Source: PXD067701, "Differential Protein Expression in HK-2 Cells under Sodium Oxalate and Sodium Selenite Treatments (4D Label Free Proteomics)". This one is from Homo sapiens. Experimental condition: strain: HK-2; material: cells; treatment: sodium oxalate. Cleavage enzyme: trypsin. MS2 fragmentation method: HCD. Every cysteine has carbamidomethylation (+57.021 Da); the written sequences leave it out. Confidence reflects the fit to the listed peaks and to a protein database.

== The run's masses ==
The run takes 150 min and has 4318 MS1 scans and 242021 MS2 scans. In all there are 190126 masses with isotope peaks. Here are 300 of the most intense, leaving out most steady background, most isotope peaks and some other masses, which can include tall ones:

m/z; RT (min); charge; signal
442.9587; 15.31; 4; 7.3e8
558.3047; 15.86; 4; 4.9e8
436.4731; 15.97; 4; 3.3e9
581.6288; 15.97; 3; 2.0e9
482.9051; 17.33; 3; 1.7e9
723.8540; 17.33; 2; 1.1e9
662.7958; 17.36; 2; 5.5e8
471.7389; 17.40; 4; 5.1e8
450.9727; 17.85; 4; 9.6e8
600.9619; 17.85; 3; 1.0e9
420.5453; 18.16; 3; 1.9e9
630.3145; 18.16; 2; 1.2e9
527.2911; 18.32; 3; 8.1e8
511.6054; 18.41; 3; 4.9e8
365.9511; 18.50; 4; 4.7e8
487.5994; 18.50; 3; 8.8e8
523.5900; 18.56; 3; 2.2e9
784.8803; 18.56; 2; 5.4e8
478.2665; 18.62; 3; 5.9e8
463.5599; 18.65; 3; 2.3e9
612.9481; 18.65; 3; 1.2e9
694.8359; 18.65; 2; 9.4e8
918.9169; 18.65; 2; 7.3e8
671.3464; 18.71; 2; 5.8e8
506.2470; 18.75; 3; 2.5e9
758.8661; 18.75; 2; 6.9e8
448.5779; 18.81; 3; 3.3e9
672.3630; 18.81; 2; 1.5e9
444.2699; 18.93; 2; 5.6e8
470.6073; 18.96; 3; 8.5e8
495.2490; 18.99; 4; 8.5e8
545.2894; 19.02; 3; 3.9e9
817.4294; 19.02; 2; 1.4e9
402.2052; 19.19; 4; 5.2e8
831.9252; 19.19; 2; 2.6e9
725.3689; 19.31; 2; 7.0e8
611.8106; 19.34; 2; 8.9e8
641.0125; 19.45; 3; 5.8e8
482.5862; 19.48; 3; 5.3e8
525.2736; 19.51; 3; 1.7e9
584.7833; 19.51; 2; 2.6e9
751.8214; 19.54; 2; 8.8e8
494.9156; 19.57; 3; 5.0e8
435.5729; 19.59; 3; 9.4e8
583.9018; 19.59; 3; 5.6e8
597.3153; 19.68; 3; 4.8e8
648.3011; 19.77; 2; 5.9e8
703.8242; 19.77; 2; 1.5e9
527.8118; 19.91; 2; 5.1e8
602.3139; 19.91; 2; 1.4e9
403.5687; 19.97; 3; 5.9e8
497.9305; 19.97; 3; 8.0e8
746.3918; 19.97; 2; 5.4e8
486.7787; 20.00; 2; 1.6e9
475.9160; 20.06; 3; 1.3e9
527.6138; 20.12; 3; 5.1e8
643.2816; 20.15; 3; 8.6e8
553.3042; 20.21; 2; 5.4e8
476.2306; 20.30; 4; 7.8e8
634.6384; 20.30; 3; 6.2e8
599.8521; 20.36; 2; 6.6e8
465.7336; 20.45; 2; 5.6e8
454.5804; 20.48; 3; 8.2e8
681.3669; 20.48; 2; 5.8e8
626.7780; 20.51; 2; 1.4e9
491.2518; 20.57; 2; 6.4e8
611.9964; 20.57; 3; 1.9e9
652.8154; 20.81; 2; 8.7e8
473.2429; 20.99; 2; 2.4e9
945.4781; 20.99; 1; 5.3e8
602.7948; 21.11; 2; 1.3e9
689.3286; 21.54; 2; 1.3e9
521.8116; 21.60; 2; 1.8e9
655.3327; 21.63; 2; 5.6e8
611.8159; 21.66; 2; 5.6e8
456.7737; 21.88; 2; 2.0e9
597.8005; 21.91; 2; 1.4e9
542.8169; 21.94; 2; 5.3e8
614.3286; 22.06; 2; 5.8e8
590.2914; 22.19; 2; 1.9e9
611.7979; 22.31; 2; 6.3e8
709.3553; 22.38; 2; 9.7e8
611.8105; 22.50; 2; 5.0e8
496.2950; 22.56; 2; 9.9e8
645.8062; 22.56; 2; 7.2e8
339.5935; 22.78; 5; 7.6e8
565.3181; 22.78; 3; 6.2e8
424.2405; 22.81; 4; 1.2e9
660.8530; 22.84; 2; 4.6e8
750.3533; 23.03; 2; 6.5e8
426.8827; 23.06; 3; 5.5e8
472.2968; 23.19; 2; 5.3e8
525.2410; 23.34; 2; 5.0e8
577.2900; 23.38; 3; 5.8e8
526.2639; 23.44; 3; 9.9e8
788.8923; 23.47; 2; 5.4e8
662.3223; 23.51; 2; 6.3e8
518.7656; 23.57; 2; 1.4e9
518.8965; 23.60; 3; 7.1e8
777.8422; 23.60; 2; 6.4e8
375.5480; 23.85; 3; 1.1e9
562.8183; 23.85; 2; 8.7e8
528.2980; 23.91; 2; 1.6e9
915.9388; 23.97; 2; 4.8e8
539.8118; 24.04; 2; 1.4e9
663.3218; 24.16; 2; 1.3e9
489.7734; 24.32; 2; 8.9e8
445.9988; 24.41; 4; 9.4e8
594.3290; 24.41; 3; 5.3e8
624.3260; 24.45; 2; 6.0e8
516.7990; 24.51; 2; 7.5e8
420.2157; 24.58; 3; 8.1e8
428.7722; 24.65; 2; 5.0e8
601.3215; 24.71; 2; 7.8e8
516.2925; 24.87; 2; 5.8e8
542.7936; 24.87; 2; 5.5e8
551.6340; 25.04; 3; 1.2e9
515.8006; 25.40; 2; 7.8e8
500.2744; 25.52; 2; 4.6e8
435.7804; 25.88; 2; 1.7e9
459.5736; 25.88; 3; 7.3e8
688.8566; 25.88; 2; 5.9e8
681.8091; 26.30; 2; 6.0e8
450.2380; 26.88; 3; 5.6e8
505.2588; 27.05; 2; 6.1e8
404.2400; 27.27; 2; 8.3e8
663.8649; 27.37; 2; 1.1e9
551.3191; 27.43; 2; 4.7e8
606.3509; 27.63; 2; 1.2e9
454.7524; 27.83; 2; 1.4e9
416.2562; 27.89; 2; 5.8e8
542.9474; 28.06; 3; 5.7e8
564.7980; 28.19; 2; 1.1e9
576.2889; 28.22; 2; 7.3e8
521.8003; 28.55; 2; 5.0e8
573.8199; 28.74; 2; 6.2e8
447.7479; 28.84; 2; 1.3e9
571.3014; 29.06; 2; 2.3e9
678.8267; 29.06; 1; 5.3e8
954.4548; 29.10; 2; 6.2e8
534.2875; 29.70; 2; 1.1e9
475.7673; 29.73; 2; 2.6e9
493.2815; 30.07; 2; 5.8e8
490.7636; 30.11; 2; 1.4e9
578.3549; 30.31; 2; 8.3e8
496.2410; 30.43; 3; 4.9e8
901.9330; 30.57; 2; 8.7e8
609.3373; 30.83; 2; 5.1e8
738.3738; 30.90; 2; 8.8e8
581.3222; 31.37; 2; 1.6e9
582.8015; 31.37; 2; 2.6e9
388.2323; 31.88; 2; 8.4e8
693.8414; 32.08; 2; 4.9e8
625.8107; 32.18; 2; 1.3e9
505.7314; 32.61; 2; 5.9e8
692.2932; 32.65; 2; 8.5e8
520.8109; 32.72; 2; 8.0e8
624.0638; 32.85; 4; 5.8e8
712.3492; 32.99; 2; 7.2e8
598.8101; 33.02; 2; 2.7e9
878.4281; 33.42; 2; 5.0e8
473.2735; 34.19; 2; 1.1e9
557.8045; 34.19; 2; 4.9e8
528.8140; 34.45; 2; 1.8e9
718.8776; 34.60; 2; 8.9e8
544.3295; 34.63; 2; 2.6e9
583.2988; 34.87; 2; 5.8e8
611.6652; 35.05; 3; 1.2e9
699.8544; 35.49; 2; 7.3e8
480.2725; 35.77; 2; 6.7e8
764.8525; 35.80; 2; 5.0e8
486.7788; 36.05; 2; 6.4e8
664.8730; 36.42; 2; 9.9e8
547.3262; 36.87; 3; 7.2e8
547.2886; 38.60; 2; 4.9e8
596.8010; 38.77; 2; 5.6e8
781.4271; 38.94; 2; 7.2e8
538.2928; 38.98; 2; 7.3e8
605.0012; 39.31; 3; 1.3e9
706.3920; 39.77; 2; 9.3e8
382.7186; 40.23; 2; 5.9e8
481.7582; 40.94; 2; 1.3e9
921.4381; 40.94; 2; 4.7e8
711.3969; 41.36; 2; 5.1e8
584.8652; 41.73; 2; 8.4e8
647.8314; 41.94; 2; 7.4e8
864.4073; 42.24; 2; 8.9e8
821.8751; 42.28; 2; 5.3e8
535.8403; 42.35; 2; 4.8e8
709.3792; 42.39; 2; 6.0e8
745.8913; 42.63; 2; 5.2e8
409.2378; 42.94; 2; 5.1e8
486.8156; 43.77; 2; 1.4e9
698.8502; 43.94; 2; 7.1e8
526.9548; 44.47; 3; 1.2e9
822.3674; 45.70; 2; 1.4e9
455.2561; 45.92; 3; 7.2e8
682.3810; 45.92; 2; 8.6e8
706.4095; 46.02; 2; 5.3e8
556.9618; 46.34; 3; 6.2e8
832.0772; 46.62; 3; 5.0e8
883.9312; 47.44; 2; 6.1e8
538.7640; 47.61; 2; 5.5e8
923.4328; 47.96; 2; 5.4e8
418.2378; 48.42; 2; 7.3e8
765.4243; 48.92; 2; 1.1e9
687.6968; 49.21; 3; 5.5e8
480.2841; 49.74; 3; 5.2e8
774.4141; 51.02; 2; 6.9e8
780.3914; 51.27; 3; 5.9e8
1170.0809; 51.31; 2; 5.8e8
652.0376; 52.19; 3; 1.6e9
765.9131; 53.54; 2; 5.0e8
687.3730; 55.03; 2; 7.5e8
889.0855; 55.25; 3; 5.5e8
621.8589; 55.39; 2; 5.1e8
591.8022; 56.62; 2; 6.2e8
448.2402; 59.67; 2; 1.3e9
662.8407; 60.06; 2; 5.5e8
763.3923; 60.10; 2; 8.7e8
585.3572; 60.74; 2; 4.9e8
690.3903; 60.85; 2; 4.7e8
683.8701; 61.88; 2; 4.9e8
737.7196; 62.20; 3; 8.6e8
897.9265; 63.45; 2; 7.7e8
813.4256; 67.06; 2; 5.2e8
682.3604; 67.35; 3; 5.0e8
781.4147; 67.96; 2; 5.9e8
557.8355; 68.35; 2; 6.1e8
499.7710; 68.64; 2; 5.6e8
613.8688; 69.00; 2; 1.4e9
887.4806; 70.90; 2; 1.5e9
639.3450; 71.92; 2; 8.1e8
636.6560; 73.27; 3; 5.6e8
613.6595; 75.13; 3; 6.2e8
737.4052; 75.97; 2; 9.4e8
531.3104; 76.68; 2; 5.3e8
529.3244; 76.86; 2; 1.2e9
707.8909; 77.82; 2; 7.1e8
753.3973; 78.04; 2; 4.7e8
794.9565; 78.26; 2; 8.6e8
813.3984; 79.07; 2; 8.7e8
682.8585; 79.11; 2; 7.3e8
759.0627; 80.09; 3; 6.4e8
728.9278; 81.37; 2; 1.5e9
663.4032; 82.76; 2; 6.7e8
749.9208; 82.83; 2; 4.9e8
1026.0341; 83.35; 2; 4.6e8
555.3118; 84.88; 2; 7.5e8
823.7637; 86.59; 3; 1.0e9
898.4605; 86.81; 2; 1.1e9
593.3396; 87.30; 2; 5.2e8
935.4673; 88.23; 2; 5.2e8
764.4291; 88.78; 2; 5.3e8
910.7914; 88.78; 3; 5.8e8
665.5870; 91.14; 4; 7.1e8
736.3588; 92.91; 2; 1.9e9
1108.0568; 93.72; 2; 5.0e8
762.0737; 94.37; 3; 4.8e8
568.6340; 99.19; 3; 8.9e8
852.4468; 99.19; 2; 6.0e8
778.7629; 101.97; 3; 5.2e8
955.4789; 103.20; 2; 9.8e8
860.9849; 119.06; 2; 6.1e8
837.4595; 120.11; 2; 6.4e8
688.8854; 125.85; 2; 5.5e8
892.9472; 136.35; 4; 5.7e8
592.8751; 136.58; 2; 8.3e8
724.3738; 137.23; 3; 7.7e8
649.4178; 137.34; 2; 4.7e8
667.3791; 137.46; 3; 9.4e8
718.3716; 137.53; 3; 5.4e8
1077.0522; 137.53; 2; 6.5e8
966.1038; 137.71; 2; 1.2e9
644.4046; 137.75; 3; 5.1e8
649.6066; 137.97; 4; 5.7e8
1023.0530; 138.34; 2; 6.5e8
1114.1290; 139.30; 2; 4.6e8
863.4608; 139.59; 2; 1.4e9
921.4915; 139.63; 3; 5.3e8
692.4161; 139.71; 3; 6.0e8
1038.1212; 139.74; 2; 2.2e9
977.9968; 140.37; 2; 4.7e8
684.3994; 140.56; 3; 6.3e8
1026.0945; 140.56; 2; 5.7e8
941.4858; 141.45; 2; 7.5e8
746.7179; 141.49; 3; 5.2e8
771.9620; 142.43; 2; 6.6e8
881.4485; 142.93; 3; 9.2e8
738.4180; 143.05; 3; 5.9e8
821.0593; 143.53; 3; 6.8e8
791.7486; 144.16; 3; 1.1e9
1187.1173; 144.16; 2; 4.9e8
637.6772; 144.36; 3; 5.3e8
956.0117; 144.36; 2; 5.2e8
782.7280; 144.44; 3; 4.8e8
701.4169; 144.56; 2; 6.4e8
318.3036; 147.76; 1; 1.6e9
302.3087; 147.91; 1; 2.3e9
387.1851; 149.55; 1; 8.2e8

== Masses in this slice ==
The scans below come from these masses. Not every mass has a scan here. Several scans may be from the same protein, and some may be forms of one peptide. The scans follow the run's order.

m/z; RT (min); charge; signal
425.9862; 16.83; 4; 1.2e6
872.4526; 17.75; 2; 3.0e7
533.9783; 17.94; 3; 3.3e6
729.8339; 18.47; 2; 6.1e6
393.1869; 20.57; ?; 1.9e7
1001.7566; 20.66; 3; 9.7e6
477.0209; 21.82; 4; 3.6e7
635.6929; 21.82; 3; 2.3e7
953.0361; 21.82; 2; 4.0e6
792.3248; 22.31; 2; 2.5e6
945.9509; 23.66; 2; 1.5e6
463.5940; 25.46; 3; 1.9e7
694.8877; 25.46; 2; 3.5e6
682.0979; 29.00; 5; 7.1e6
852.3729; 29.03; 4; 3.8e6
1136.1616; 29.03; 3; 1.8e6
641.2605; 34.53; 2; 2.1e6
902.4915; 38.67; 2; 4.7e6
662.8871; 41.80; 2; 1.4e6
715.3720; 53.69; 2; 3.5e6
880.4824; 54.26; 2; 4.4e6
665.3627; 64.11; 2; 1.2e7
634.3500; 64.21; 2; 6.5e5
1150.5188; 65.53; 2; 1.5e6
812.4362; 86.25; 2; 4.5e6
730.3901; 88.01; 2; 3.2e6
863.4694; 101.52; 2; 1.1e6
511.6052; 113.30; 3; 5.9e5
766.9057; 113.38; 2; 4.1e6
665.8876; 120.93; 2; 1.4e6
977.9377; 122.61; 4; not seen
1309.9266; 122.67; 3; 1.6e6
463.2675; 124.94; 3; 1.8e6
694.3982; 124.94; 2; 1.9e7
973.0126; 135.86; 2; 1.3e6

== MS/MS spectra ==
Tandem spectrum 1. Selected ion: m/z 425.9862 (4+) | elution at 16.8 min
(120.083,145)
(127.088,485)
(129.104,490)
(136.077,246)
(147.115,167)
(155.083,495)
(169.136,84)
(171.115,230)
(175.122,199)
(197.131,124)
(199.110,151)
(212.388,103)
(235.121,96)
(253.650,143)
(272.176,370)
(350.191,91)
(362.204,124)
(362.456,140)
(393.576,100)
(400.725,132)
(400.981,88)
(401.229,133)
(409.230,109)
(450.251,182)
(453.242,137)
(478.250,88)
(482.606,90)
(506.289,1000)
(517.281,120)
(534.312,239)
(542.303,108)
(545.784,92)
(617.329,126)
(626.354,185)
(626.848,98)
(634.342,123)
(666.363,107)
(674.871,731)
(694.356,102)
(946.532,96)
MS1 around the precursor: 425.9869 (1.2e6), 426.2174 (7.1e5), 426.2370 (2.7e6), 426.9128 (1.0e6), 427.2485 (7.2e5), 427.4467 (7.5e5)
Peptide: TPGPPPAHGAALQPHPR (99%)
Peak annotations:
- 506.289: y4
- 674.871: y13^2+
- 155.083: internal PG
- 127.088: internal PG-28
- 272.176: y2
- 171.115: a2
- 175.122: y1
- 626.354: y12^2+
- 450.251: y13^3+
- 199.110: b2
- 253.650: y4^2+
- 362.456: y14^4+ isotope
- 401.229: y7-17^2+
- 400.725: y16^4+
- 617.329: y5-17
- 362.204: y14^4+
- 634.342: y5
- 517.281: internal PGPPPA
- 409.230: y3
- 542.303: y10^2+
- 666.363: y13-17^2+
- 946.532: y9
- 235.121: internal PH
- 482.606: y14^3+

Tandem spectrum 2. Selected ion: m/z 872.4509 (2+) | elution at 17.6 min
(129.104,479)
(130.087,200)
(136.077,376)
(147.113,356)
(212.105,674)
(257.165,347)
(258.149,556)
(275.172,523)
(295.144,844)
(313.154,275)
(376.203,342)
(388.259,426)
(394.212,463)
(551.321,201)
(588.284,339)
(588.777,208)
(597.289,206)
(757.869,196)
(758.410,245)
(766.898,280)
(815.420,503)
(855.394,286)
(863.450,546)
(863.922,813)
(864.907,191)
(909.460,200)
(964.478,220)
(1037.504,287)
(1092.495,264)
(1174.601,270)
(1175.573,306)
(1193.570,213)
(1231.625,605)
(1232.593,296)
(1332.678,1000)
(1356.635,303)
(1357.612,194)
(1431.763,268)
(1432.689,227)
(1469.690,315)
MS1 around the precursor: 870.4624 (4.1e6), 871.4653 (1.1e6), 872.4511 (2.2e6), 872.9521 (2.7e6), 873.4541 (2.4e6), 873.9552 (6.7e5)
Peptide: NPTVTGHQEQTYLQK (99%)
Peak annotations:
- 1332.678: y11
- 295.144: b3-18
- 863.922: p-17^2+
- 212.105: b2
- 1231.625: y10
- 258.149: y2-17
- 863.450: p-18^2+
- 275.172: y2
- 815.420: y14^2+
- 129.104: y1-18
- 394.212: b4-18
- 388.259: y3
- 136.077: Y immonium
- 147.113: y1
- 257.165: y2-18
- 588.284: b11-18^2+
- 1469.690: b13
- 1175.573: b11-18
- 1356.635: b12
- 766.898: y13^2+
- 313.154: b3
- 1174.601: y9
- 1431.763: y12
- 1092.495: b10
- 964.478: b9
- 1193.570: b11
- 588.777: b11-17^2+
- 597.289: b11^2+
- 551.321: y4
- 130.087: y1-17
- 909.460: y7

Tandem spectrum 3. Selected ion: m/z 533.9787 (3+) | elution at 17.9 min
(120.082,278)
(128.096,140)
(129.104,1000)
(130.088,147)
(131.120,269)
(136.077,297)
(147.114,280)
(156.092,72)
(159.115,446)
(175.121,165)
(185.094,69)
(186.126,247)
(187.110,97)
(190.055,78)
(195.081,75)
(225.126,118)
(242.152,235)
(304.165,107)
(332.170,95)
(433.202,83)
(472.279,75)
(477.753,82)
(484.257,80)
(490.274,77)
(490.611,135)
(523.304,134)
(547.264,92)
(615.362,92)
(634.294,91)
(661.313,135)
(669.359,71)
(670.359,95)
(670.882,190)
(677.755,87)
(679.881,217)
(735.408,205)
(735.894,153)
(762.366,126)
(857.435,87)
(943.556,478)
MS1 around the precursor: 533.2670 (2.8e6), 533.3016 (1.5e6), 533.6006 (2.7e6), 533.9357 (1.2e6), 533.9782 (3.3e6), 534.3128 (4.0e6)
Peptide: LQETGKPLDETLKK (85%)
Peak annotations:
- 129.104: y1-18
- 943.556: y8
- 147.114: y1
- 242.152: b2
- 679.881: y12^2+
- 735.408: y13-17^2+
- 670.882: y12-18^2+
- 130.088: y1-17
- 225.126: b2-17
- 615.362: y11^2+
- 472.279: y8^2+

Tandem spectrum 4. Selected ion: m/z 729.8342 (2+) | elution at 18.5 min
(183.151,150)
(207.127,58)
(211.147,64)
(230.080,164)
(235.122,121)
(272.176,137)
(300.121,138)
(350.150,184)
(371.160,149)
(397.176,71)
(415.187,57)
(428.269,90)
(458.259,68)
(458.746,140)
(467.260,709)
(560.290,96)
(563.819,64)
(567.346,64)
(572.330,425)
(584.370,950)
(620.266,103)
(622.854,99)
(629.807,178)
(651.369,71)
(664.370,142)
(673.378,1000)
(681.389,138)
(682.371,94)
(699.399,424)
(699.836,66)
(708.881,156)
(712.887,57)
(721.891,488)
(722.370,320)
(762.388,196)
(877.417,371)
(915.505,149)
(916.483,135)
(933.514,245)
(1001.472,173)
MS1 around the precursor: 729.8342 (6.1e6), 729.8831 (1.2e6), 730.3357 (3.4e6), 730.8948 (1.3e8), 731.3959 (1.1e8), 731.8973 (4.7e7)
Peptide: DNIDPNAVGNCNR (40%)
Peak annotations:
- 1001.472: y9
- 230.080: b2
- 620.266: y5

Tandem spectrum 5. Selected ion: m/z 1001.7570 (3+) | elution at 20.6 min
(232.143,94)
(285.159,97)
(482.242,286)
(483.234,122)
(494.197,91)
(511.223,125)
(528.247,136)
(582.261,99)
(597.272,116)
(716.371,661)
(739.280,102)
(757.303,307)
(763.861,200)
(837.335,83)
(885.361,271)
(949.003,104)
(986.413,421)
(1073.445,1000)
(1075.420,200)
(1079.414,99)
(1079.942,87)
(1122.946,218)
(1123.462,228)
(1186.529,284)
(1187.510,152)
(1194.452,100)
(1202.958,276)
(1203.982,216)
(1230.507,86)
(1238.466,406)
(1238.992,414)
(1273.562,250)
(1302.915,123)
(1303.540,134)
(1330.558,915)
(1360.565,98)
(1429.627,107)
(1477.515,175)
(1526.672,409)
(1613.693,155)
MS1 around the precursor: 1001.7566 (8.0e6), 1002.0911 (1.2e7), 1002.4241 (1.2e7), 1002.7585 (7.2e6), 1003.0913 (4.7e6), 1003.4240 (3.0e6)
Peptide: LGNNEACSSCHCSPVGSLSTQCDSYGR (99%)
Peak annotations:
- 1073.445: y9
- 1330.558: y12
- 986.413: y8
- 1526.672: y14
- 757.303: y6
- 482.242: y4
- 1186.529: y10
- 1202.958: y21^2+
- 885.361: y7
- 1273.562: y11
- 1122.946: y20^2+
- 1203.982: b22^2+
- 1075.420: b10-18
- 763.861: y14^2+
- 1477.515: b13
- 528.247: b5
- 511.223: b5-17
- 597.272: y5
- 1429.627: y13
- 739.280: b13^2+
- 1194.452: y21-17^2+
- 582.261: b6-17
- 285.159: b3
- 232.143: y2
- 837.335: b15^2+

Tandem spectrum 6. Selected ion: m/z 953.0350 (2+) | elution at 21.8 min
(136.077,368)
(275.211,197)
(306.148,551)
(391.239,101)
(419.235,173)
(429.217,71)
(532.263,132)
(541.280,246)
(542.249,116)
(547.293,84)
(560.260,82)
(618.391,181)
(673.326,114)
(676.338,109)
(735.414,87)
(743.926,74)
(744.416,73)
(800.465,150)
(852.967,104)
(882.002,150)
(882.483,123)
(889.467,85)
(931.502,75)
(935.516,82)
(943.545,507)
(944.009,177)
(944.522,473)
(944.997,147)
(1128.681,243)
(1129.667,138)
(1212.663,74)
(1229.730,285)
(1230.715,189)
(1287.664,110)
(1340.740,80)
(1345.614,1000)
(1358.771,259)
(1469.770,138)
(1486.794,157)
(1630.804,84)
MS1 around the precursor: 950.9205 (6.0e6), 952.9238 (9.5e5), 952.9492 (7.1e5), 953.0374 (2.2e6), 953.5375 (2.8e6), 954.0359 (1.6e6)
Peptide: AAYLQETGKPLDETLKK (99%)
Peak annotations:
- 306.148: b3
- 943.545: y8
- 944.522: p-17^2+
- 136.077: Y immonium
- 1229.730: y11
- 1358.771: y12
- 1128.681: y10
- 275.211: y2
- 618.391: y5
- 944.009: p-18^2+
- 419.235: b4
- 882.002: y15^2+
- 800.465: y14^2+
- 1287.664: b12
- 676.338: b6
- 391.239: a4
- 735.414: y13-17^2+
- 547.293: b5
- 1340.740: y12-18
- 743.926: y13^2+

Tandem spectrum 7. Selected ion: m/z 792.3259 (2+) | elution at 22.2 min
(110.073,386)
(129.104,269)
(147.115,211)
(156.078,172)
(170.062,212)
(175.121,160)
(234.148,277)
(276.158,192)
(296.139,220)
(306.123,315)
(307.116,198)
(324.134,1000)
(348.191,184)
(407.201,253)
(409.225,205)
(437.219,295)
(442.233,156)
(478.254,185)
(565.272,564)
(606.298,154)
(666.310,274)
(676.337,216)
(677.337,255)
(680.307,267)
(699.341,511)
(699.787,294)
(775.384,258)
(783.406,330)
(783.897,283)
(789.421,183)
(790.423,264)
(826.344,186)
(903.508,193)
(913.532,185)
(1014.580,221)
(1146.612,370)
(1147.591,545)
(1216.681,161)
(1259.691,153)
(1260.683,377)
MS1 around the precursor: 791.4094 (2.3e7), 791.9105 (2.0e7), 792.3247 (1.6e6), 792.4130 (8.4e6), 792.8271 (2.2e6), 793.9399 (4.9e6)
Peptide: WPGCQECPACYR (60%)
Peak annotations:
- 666.310: y5
- 826.344: y6
- 175.121: y1

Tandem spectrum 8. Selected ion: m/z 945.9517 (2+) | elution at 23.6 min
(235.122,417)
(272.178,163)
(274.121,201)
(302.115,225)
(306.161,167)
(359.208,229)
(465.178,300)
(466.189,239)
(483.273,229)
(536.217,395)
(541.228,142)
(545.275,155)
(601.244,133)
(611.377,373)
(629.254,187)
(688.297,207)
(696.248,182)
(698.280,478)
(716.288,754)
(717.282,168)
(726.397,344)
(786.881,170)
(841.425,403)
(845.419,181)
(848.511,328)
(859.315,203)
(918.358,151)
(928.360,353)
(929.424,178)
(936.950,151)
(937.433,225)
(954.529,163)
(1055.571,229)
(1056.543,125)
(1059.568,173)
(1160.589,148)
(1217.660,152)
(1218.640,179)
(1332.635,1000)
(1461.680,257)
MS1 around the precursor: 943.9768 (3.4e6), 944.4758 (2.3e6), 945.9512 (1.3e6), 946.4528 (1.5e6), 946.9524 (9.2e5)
Peptide: DWQEGGYTIN[Deamidated]DKPNPR (75%)
Peak annotations:
- 1332.635: y12
- 841.425: y7
- 611.377: y5
- 726.397: y6
- 1461.680: y13
- 1055.571: y9
- 483.273: y4
- 937.433: p-17^2+
- 302.115: b2
- 274.121: a2
- 1218.640: y10
- 786.881: y14-17^2+
- 272.178: y2
- 936.950: p-18^2+

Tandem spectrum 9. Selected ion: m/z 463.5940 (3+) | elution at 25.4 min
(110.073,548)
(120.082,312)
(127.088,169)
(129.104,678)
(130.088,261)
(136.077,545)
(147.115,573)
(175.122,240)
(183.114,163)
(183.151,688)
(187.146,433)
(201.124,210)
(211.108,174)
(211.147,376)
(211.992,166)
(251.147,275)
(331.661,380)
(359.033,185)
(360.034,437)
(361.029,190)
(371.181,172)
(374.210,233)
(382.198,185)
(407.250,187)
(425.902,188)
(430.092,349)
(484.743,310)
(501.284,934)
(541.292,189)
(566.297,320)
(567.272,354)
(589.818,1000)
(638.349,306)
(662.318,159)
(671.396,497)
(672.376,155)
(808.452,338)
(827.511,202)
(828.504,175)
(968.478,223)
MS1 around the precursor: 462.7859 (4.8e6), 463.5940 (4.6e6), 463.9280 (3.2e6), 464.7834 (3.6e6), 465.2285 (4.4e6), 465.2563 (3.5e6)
Peptide: LPPLCHGLPTQR (99%)
Peak annotations:
- 589.818: y10^2+
- 501.284: y4
- 183.151: a2
- 110.073: H immonium
- 671.396: y6
- 211.147: b2
- 808.452: y7
- 484.743: y8^2+
- 638.349: y11^2+
- 251.147: y4^2+
- 175.122: y1
- 968.478: y8
- 541.292: y9^2+
- 371.181: internal PLC
- 662.318: internal PPLCHG

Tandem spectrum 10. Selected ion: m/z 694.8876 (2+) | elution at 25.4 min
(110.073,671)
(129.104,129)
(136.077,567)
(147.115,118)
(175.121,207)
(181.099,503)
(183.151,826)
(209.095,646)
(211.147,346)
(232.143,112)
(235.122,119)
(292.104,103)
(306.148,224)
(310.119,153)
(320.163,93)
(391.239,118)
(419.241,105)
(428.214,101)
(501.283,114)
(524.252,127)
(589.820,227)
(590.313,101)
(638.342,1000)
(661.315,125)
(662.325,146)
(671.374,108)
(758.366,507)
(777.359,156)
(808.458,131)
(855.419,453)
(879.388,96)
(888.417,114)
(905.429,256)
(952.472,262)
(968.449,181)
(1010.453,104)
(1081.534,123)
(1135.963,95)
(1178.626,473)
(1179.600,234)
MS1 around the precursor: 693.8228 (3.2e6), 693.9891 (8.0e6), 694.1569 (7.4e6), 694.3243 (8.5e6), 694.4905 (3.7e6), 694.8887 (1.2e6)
The same neutral mass as scan 9, at another charge and at about the same time. The peaks in common include that scan's b2, y1, y4, y7, y10^2+ and y11^2+.
Peptide: LPPLCHGLPTQR (99%)
Peak annotations:
- 638.342: y11^2+
- 183.151: a2
- 110.073: H immonium
- 1178.626: y10
- 211.147: b2
- 589.820: y10^2+
- 175.121: y1
- 808.458: y7
- 501.283: y4

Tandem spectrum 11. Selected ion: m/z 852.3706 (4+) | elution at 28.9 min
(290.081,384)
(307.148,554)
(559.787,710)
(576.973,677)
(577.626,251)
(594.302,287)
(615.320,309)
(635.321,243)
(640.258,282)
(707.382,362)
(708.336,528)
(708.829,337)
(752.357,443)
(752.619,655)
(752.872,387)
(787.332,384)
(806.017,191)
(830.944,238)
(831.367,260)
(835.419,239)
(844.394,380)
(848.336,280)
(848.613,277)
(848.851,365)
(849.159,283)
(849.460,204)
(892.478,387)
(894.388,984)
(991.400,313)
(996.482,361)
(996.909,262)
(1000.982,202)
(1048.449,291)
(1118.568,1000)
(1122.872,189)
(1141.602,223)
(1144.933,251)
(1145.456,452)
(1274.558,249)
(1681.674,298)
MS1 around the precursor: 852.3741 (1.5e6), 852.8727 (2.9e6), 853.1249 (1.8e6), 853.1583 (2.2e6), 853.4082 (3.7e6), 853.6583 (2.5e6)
Peptide: CEVNHFGFGPEGCKPCDCHPEGSLSLQCK (90%)
Peak annotations:
- 1118.568: y10
- 894.388: y15^2+
- 559.787: y10^2+
- 307.148: y2
- 708.336: y12^2+
- 892.478: y8
- 290.081: b2
- 787.332: b6
- 991.400: b8
- 1048.449: b9
- 640.258: b5
- 1144.933: b19^2+
- 1274.558: b11
- 635.321: y5
- 835.419: y7
- 806.017: y21^3+

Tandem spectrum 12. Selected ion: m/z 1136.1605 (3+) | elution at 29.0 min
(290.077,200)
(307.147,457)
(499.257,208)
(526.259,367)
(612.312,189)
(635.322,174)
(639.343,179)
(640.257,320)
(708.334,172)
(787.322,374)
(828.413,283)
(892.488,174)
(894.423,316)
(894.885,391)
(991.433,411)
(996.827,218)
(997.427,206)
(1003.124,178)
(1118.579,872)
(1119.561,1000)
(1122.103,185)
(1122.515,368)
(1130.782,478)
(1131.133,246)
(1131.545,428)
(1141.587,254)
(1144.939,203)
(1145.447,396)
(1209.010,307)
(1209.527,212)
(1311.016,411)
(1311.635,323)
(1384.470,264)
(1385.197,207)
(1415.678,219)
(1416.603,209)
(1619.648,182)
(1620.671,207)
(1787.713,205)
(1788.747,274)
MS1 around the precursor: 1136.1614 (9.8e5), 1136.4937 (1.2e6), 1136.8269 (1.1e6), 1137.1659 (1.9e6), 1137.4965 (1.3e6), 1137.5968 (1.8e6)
Same neutral mass as scan 11, in a different charge state and at about the same time. The peaks in common include that scan's b2, b5, b6, b19^2+, y2, y5, y10 and y12^2+.
Peptide: CEVNHFGFGPEGCKPCDCHPEGSLSLQCK (90%)
Peak annotations:
- 1118.579: y10
- 307.147: y2
- 991.433: b8
- 1145.447: b19^2+ isotope
- 787.322: b6
- 640.257: b5
- 1144.939: b19^2+
- 290.077: b2
- 1619.648: b14
- 635.322: y5
- 708.334: y12^2+

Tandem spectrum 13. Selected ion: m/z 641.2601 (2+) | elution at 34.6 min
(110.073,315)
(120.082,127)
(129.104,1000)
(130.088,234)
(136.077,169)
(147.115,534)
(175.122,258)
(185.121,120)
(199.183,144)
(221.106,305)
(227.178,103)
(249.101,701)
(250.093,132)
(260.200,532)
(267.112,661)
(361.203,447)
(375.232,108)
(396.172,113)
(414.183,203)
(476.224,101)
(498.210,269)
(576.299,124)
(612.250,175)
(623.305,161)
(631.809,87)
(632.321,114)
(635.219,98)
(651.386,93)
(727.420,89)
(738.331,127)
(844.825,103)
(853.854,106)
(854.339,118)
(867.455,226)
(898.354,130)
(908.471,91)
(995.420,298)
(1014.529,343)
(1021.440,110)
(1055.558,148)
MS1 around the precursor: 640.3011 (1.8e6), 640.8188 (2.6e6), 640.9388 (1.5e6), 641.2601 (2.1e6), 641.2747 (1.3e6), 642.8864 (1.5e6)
Peptide: DGNPCDFDWR (99%)
Peak annotations:
- 361.203: y2
- 995.420: y7
- 498.210: y7^2+
- 175.122: y1
- 623.305: y4
- 898.354: y6
- 120.082: F immonium
- 738.331: y5
- 476.224: y3
- 635.219: internal PCDFD

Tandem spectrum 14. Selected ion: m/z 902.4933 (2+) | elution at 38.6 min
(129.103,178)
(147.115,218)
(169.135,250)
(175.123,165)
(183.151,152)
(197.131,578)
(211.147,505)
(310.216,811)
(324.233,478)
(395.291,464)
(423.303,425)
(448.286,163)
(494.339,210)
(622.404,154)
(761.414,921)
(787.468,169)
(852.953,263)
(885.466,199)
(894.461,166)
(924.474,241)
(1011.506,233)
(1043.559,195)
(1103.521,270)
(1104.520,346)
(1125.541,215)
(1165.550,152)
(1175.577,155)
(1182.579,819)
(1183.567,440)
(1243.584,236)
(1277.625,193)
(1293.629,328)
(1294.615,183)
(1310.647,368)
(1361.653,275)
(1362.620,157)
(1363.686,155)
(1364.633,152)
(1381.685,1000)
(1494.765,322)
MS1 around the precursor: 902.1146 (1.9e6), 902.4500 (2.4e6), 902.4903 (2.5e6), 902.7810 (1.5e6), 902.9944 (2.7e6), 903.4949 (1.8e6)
Peptide: VPLIAQGNSYPSETTVK (99%)
Peak annotations:
- 1381.685: y13
- 761.414: y7
- 1182.579: y11
- 310.216: b3
- 197.131: b2
- 211.147: internal PL
- 324.233: internal PLI
- 423.303: b4
- 1310.647: y12
- 1293.629: y12-17
- 1494.765: y14
- 852.953: y16^2+
- 169.135: a2
- 924.474: y8
- 1011.506: y9
- 147.115: y1
- 1125.541: y10
- 494.339: b5
- 1043.559: b10
- 129.103: y1-18
- 448.286: y4
- 1363.686: y13-18
- 622.404: b6
- 183.151: internal PL-28
- 1165.550: y11-17
- 1364.633: y13-17

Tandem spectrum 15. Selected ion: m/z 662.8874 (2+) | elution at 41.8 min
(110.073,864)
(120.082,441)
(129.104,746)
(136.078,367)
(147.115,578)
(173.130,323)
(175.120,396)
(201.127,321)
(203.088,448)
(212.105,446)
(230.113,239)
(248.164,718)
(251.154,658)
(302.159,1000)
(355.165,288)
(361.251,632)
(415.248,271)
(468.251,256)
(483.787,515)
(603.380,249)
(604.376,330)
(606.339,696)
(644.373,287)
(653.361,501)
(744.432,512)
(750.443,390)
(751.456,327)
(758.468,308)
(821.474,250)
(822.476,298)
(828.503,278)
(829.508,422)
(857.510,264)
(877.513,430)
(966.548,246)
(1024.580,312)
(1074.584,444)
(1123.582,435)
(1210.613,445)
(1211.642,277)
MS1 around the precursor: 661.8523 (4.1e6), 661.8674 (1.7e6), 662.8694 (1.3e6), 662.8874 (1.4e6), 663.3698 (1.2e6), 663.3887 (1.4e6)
Peptide: IPEQIGALQEVK (75%)
Peak annotations:
- 129.104: y1-18
- 606.339: y11^2+
- 147.115: y1
- 744.432: y7
- 822.476: b8
- 1211.642: y11
- 857.510: y8
- 468.251: b4

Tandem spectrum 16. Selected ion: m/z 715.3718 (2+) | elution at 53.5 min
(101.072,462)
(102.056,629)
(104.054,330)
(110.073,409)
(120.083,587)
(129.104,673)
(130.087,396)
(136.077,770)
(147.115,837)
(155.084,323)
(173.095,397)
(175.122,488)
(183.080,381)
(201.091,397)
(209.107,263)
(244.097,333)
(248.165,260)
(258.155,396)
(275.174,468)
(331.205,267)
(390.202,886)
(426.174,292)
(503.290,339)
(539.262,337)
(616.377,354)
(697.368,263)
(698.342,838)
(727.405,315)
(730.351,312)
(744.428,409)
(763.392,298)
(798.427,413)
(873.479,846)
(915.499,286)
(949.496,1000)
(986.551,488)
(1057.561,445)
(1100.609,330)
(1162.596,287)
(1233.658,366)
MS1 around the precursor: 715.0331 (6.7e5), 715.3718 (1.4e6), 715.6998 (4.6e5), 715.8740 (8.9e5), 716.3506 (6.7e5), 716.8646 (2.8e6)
Peptide: EAENLEQLIDQK (99%)
Peak annotations:
- 390.202: y3
- 873.479: y7
- 147.115: y1
- 129.104: y1-18
- 102.056: a1
- 986.551: y8
- 275.174: y2
- 101.072: Q immonium
- 744.428: y6
- 173.095: a2
- 201.091: b2
- 130.087: y1-17
- 183.080: b2-18
- 616.377: y5
- 503.290: y4
- 539.262: b5-18
- 244.097: internal EN
- 1100.609: y9
- 727.405: y6-17
- 426.174: b4-18

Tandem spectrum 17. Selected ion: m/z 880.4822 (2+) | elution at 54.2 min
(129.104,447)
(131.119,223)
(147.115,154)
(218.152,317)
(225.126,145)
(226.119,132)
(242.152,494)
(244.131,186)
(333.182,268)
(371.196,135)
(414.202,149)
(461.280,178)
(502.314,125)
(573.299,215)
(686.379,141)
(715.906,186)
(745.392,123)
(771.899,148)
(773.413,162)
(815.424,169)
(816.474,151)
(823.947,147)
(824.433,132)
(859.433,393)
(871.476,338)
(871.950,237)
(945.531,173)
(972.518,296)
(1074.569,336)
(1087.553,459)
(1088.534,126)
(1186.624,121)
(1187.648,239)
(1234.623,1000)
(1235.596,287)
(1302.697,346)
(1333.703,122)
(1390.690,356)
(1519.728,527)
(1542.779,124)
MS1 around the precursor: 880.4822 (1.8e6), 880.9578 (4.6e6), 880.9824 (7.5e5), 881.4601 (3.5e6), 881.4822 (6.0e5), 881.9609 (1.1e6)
Peptide: KISEEN[Deamidated]LLEEVEKAK (40%)
Peak annotations:
- 129.104: y1-18
- 1302.697: y11
- 871.476: p-18^2+
- 218.152: y2
- 871.950: p-17^2+
- 945.531: y8
- 815.424: b7
- 147.115: y1
- 771.899: b13^2+
- 686.379: y6-17
- 1542.779: b13

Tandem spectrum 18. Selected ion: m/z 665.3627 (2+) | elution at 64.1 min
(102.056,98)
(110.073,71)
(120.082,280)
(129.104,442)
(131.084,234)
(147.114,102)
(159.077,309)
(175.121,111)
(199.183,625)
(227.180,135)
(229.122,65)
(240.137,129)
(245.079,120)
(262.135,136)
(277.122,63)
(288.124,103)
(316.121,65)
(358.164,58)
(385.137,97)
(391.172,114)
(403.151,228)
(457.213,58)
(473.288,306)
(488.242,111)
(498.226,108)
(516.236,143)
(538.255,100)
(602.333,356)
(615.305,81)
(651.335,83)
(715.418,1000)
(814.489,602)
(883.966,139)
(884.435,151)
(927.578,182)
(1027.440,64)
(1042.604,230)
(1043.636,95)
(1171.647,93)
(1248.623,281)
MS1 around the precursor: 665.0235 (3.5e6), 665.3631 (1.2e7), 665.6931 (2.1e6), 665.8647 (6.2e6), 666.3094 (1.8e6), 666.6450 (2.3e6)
Peptide: SAEDLVLEGAGLR (99%)
Peak annotations:
- 715.418: y7
- 814.489: y8
- 602.333: y6
- 159.077: b2
- 473.288: y5
- 131.084: a2
- 1042.604: y10
- 403.151: b4
- 927.578: y9
- 516.236: b5
- 245.079: internal ED
- 488.242: a5
- 175.121: y1
- 498.226: b5-18
- 288.124: b3
- 102.056: E immonium
- 385.137: b4-18
- 1171.647: y11
- 615.305: b6
- 229.122: internal DL
- 358.164: internal EDL

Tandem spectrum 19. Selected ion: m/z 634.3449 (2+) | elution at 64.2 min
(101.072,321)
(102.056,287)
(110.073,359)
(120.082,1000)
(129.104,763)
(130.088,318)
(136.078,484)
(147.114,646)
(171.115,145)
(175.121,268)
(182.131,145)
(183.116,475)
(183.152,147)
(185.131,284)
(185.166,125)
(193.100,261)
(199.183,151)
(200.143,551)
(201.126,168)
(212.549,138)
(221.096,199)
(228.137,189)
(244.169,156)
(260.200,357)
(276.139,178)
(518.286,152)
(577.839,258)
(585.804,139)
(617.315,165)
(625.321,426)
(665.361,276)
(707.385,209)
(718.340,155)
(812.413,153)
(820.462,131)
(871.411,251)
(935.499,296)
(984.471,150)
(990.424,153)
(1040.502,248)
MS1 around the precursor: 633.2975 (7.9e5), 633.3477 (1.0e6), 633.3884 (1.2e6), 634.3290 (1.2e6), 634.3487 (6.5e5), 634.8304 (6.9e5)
Peptide: IAVISDSYFPR (25%)
Peak annotations:
- 120.082: F immonium
- 136.078: Y immonium
- 625.321: p-18^2+
- 185.131: b2
- 175.121: y1
- 871.411: y7
- 984.471: y8

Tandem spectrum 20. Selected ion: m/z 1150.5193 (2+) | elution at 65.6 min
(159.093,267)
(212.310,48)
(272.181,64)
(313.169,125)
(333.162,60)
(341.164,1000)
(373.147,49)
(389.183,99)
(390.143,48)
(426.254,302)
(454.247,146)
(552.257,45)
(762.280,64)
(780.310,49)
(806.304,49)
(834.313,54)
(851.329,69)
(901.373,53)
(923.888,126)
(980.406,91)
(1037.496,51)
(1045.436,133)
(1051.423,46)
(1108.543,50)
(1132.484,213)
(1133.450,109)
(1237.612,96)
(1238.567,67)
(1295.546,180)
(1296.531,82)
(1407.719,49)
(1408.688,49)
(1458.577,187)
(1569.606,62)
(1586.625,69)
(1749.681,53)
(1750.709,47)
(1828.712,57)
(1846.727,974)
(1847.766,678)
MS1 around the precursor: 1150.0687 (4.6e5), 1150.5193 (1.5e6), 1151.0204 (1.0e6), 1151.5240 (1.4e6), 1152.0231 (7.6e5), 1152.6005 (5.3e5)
Peptide: GPWIPYQYYSGSCENTYSK (90%)
Peak annotations:
- 341.164: b3
- 1846.727: y15
- 159.093: W immonium
- 1458.577: y12
- 1295.546: y11
- 454.247: b4
- 1045.436: y9
- 923.888: y15^2+
- 313.169: a3
- 389.183: internal PYQ
- 980.406: y16^2+
- 1586.625: y13
- 1238.567: b10-17
- 1569.606: y13-17
- 1828.712: y15-18
- 1749.681: y14
- 901.373: y7

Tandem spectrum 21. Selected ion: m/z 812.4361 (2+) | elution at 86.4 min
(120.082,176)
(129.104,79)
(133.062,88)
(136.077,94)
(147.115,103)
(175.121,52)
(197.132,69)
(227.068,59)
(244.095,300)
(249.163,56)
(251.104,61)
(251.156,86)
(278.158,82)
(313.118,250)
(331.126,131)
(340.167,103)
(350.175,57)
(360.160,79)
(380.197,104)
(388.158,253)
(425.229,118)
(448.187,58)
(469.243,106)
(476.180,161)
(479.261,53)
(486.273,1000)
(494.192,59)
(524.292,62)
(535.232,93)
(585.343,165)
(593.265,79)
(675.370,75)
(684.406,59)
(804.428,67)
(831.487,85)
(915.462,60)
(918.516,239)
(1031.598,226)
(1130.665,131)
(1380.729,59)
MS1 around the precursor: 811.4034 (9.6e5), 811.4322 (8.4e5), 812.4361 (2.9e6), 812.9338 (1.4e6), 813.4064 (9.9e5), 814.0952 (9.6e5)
Peptide: DQSYVISFVVPNQK (99%)
Peak annotations:
- 486.273: y4
- 244.095: b2
- 313.118: b3-18
- 918.516: y8
- 1031.598: y9
- 120.082: F immonium
- 585.343: y5
- 476.180: b4-18
- 331.126: b3
- 1130.665: y10
- 469.243: y4-17
- 147.115: y1
- 340.167: internal PNQ
- 136.077: Y immonium
- 831.487: y7
- 129.104: y1-18
- 593.265: b5
- 197.132: internal VP
- 251.104: internal SY
- 684.406: y6
- 227.068: b2-17
- 494.192: b4
- 350.175: internal SYV

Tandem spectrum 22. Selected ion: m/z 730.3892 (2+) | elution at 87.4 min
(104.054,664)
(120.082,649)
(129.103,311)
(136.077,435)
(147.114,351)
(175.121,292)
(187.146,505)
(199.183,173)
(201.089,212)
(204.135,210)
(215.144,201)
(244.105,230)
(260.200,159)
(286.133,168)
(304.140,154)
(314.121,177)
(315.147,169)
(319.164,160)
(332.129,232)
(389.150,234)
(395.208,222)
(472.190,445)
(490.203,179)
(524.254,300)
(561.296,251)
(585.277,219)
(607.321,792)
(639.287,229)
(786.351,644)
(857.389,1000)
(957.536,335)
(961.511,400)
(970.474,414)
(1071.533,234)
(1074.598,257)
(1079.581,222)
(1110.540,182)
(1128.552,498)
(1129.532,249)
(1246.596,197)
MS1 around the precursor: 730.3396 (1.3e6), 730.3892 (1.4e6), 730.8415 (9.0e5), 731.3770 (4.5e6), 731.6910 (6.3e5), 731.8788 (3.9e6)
Peptide: no peptide assigned

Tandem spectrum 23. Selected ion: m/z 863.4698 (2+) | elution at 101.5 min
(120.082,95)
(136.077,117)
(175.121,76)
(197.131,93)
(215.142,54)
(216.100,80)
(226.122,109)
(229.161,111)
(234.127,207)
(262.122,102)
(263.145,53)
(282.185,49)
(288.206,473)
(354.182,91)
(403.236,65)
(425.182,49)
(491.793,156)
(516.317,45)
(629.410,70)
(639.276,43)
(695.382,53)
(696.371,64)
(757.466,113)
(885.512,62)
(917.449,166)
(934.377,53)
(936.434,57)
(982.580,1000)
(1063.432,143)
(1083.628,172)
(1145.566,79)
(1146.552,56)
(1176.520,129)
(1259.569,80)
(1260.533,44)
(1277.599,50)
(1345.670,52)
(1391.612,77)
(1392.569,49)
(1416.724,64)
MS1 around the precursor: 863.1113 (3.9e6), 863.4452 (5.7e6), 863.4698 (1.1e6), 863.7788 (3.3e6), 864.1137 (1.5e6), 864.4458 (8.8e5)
Peptide: VPIASIDIPSGWDVEK (85%)
Peak annotations:
- 917.449: y8
- 197.131: b2
- 1145.566: y10
- 1416.724: y13
- 1345.670: y12

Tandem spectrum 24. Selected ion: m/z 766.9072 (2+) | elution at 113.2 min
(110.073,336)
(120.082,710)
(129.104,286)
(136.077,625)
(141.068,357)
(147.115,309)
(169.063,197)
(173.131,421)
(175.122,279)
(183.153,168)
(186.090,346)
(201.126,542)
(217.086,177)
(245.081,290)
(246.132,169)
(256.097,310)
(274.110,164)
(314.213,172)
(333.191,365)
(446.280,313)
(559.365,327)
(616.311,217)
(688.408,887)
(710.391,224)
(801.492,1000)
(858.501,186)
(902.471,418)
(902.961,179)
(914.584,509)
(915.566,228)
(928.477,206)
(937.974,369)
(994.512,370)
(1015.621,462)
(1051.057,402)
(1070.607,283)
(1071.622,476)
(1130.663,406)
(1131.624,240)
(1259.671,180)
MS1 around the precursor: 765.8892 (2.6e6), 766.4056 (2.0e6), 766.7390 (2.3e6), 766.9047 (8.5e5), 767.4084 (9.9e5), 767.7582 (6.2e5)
Peptide: GTDEDTLIEILASR (99%)
Peak annotations:
- 801.492: y7
- 688.408: y6
- 914.584: y8
- 1015.621: y9
- 1130.663: y10
- 333.191: y3
- 141.068: b2-18
- 559.365: y5
- 446.280: y4
- 256.097: b3-18
- 175.122: y1
- 1259.671: y11
- 274.110: b3

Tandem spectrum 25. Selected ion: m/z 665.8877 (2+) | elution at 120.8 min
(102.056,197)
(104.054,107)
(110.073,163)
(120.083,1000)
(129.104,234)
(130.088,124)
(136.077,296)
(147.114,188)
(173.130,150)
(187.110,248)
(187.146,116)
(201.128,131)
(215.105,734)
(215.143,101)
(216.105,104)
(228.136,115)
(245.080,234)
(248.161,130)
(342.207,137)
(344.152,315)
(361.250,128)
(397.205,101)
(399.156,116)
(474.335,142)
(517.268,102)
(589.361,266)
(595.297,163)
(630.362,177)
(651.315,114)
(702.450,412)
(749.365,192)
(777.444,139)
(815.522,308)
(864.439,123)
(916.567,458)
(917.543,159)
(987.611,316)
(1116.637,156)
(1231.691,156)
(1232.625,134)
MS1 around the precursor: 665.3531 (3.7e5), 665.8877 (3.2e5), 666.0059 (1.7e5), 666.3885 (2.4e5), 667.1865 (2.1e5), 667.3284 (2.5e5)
Peptide: VDEATIIDILTK (99%)
Peak annotations:
- 215.105: b2
- 916.567: y8
- 702.450: y6
- 987.611: y9
- 344.152: b3
- 815.522: y7
- 589.361: y5
- 187.110: a2
- 129.104: y1-18
- 245.080: internal DE
- 102.056: E immonium
- 147.114: y1
- 1116.637: y10
- 1231.691: y11
- 474.335: y4
- 342.207: internal IID
- 248.161: y2
- 361.250: y3
- 130.088: y1-17
- 187.146: internal TI-28
- 215.143: internal TI

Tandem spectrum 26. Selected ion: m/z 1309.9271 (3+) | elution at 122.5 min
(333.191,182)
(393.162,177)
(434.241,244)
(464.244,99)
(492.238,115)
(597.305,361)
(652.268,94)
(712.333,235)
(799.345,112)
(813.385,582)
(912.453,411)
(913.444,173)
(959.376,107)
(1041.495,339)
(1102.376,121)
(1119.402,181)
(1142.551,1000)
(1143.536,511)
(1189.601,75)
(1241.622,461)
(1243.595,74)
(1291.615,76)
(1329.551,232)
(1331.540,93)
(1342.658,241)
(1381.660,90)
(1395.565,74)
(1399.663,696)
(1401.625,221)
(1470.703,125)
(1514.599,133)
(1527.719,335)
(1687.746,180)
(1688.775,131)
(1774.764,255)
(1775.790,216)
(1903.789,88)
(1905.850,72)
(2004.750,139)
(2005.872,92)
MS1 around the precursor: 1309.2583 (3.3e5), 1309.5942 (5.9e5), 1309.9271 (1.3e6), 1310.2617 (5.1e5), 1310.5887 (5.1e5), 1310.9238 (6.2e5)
Peptide: FMNVCFCCP[Oxidation]IGQGYGLTESCGAGTVTEVTDYTTGR with an M+3 precursor (90%)
Peak annotations:
- 1142.551: y10
- 1399.663: y13
- 813.385: y7
- 1241.622: y11
- 912.453: y8
- 597.305: y5
- 1041.495: y9
- 1527.719: y15
- 434.241: y4
- 1342.658: y12
- 712.333: y6
- 333.191: y3
- 1119.402: b8
- 1687.746: y16
- 393.162: b3
- 1470.703: y14
- 1102.376: b8-17
- 492.238: b4
- 799.345: b6
- 959.376: b7
- 652.268: b5
- 1381.660: y13-18
- 1903.789: b16-17

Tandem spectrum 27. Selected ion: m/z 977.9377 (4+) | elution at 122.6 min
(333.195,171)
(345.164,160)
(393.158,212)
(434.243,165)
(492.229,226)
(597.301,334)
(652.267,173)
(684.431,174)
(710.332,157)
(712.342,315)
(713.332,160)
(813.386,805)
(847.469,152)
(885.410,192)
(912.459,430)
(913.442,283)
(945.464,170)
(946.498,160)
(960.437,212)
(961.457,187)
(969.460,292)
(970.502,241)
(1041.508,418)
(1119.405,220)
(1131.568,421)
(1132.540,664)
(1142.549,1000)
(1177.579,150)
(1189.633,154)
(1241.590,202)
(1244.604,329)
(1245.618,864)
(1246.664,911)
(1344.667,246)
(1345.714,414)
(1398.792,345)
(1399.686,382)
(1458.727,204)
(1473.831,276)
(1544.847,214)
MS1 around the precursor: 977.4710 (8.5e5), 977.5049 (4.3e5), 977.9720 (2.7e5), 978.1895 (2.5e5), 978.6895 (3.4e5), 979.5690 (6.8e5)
Peptide: FMNVCFCCPIGQGYGLTESCGAGTVTEVTDYTTGR (90%)
Peak annotations:
- 1142.549: y10
- 813.386: y7
- 912.459: y8
- 1041.508: y9
- 1399.686: y13
- 597.301: y5
- 712.342: y6
- 492.229: b4
- 1119.405: b8
- 393.158: b3
- 652.267: b5
- 333.195: y3
- 434.243: y4
- 345.164: internal MNV

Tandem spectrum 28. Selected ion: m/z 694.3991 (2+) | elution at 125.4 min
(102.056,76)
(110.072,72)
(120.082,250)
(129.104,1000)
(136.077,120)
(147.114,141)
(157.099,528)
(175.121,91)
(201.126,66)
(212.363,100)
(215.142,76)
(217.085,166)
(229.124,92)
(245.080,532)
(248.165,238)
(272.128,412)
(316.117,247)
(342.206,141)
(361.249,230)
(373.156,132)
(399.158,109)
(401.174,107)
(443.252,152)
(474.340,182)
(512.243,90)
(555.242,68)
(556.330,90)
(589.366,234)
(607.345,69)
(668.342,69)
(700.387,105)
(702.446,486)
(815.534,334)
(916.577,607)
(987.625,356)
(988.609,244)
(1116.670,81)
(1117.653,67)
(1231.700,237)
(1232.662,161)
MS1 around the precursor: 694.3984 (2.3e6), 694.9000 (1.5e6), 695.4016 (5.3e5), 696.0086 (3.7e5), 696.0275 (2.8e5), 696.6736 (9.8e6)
Relative to scan 25, this peptide measures about 57.02 Da heavier. Shared peaks include scan 25's y3, y4, y5, y6, y7, y8, y9 and y11. Shifted by that mass: that scan's b2 to 272.128 (b3 here), b3 to 401.174 (b4 here).
Peptide: GVDEATIIDILTK (99%)
Peak annotations:
- 129.104: a2
- 916.577: y8
- 245.080: internal DE
- 157.099: b2
- 702.446: y6
- 272.128: b3
- 987.625: y9
- 815.534: y7
- 316.117: internal DEA
- 248.165: y2
- 1231.700: y11
- 589.366: y5
- 361.249: y3
- 474.340: y4
- 217.085: internal DE-28
- 147.114: y1
- 342.206: internal IID
- 401.174: b4
- 229.124: internal ID
- 1116.670: y10
- 215.142: internal TI
- 102.056: E immonium
- 668.342: b7-18
- 607.345: y11-18^2+
- 555.242: b6-18
- 201.126: internal ID-28

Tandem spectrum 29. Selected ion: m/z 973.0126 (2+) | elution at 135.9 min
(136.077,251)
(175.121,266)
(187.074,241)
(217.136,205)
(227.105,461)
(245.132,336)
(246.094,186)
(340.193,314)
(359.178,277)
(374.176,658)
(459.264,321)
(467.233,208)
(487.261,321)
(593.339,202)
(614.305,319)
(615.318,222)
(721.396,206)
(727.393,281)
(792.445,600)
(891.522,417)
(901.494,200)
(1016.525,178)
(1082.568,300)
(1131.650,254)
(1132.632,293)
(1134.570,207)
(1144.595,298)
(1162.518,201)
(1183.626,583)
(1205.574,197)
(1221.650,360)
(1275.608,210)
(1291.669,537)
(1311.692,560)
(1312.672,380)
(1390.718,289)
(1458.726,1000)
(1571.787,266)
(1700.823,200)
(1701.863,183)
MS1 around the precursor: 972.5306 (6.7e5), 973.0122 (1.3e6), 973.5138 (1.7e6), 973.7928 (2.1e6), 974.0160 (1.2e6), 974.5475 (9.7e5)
Peptide: FPEIFQTNQLLFYER (99%)
Peak annotations:
- 374.176: b3
- 1183.626: y9
- 1311.692: y10
- 245.132: b2
- 487.261: b4
- 459.264: a4
- 614.305: y4
- 340.193: internal PEI
- 1082.568: y8
- 727.393: y5
- 175.121: y1
- 136.077: Y immonium
- 615.318: internal PEIFQ
- 467.233: y3
- 217.136: a2

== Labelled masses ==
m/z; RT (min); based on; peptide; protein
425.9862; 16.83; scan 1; TPGPPPAHGAALQPHPR; TRIP6
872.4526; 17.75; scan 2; NPTVTGHQEQTYLQK; LARP4
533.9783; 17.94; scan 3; LQETGKPLDETLKK; ANXA1
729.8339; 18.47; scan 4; DNIDPNAVGNCNR (only a guess); LAMC1, if the peptide is right
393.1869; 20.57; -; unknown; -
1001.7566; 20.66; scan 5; LGNNEACSSCHCSPVGSLSTQCDSYGR; LAMC1
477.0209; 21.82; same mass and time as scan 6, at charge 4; AAYLQETGKPLDETLKK; ANXA1
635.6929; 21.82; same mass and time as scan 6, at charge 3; AAYLQETGKPLDETLKK; ANXA1
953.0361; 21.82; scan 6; AAYLQETGKPLDETLKK; ANXA1
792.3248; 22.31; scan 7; WPGCQECPACYR (uncertain); LAMC1, if the peptide is right
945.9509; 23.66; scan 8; DWQEGGYTIN[Deamidated]DKPNPR (uncertain); ACSL4, if the peptide is right
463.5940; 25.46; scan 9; LPPLCHGLPTQR; TMX2
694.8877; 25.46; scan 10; LPPLCHGLPTQR; TMX2
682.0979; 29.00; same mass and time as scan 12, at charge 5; CEVNHFGFGPEGCKPCDCHPEGSLSLQCK; LAMC1
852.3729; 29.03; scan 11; CEVNHFGFGPEGCKPCDCHPEGSLSLQCK; LAMC1
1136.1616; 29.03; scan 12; CEVNHFGFGPEGCKPCDCHPEGSLSLQCK; LAMC1
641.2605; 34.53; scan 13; DGNPCDFDWR; TMX2
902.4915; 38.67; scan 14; VPLIAQGNSYPSETTVK; LAMC1
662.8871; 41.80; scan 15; IPEQIGALQEVK (uncertain); LRRC8E, if the peptide is right
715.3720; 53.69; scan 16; EAENLEQLIDQK; LAMC1
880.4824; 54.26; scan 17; KISEEN[Deamidated]LLEEVEKAK (only a guess); SYCP1, if the peptide is right
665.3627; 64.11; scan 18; SAEDLVLEGAGLR; LAMC1
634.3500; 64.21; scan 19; IAVISDSYFPR (only a guess); LAMC1, if the peptide is right
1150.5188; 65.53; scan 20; GPWIPYQYYSGSCENTYSK; LAMC1
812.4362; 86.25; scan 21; DQSYVISFVVPNQK; ACSL4
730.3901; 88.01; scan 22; unknown; -
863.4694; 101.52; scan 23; VPIASIDIPSGWDVEK; NAXE
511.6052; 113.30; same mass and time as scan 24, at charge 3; GTDEDTLIEILASR; ANXA1
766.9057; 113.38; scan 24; GTDEDTLIEILASR; ANXA1
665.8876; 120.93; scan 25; VDEATIIDILTK; ANXA1
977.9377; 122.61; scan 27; FMNVCFCCPIGQGYGLTESCGAGTVTEVTDYTTGR; ACSL4
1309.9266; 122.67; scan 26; FMNVCFCCP[Oxidation]IGQGYGLTESCGAGTVTEVTDYTTGR with an M+3 precursor; ACSL4
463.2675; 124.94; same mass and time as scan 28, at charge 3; GVDEATIIDILTK; ANXA1
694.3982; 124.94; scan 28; GVDEATIIDILTK; ANXA1
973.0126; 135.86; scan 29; FPEIFQTNQLLFYER; SHCBP1

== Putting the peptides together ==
- Scans 3, 6, 24, 25 and 28: 5 peptides of Annexin A1 (ANXA1, P04083). These scans cover residues 59-71, 82-98 and 131-144 of its 346 residues.
- Scans 5, 11, 12, 14, 16, 18 and 20: 6 peptides of Laminin subunit gamma-1 (LAMC1, P11047). These scans cover residues 170-188, 389-415, 591-603, 606-622, 968-996 and 1292-1303 of its 1609 residues. Scans 4, 7 and 19 may belong here too.
- Scans 9, 10 and 13: 2 peptides of Thioredoxin-related transmembrane protein 2 (TMX2, Q9Y320). These scans cover residues 42-53 and 55-64 of its 296 residues.
- Scans 21, 26 and 27: 2 peptides of Long-chain-fatty-acid--CoA ligase 4 (ACSL4, O60488). These scans cover residues 453-487 and 608-621 of its 711 residues. Scan 8 may belong here too.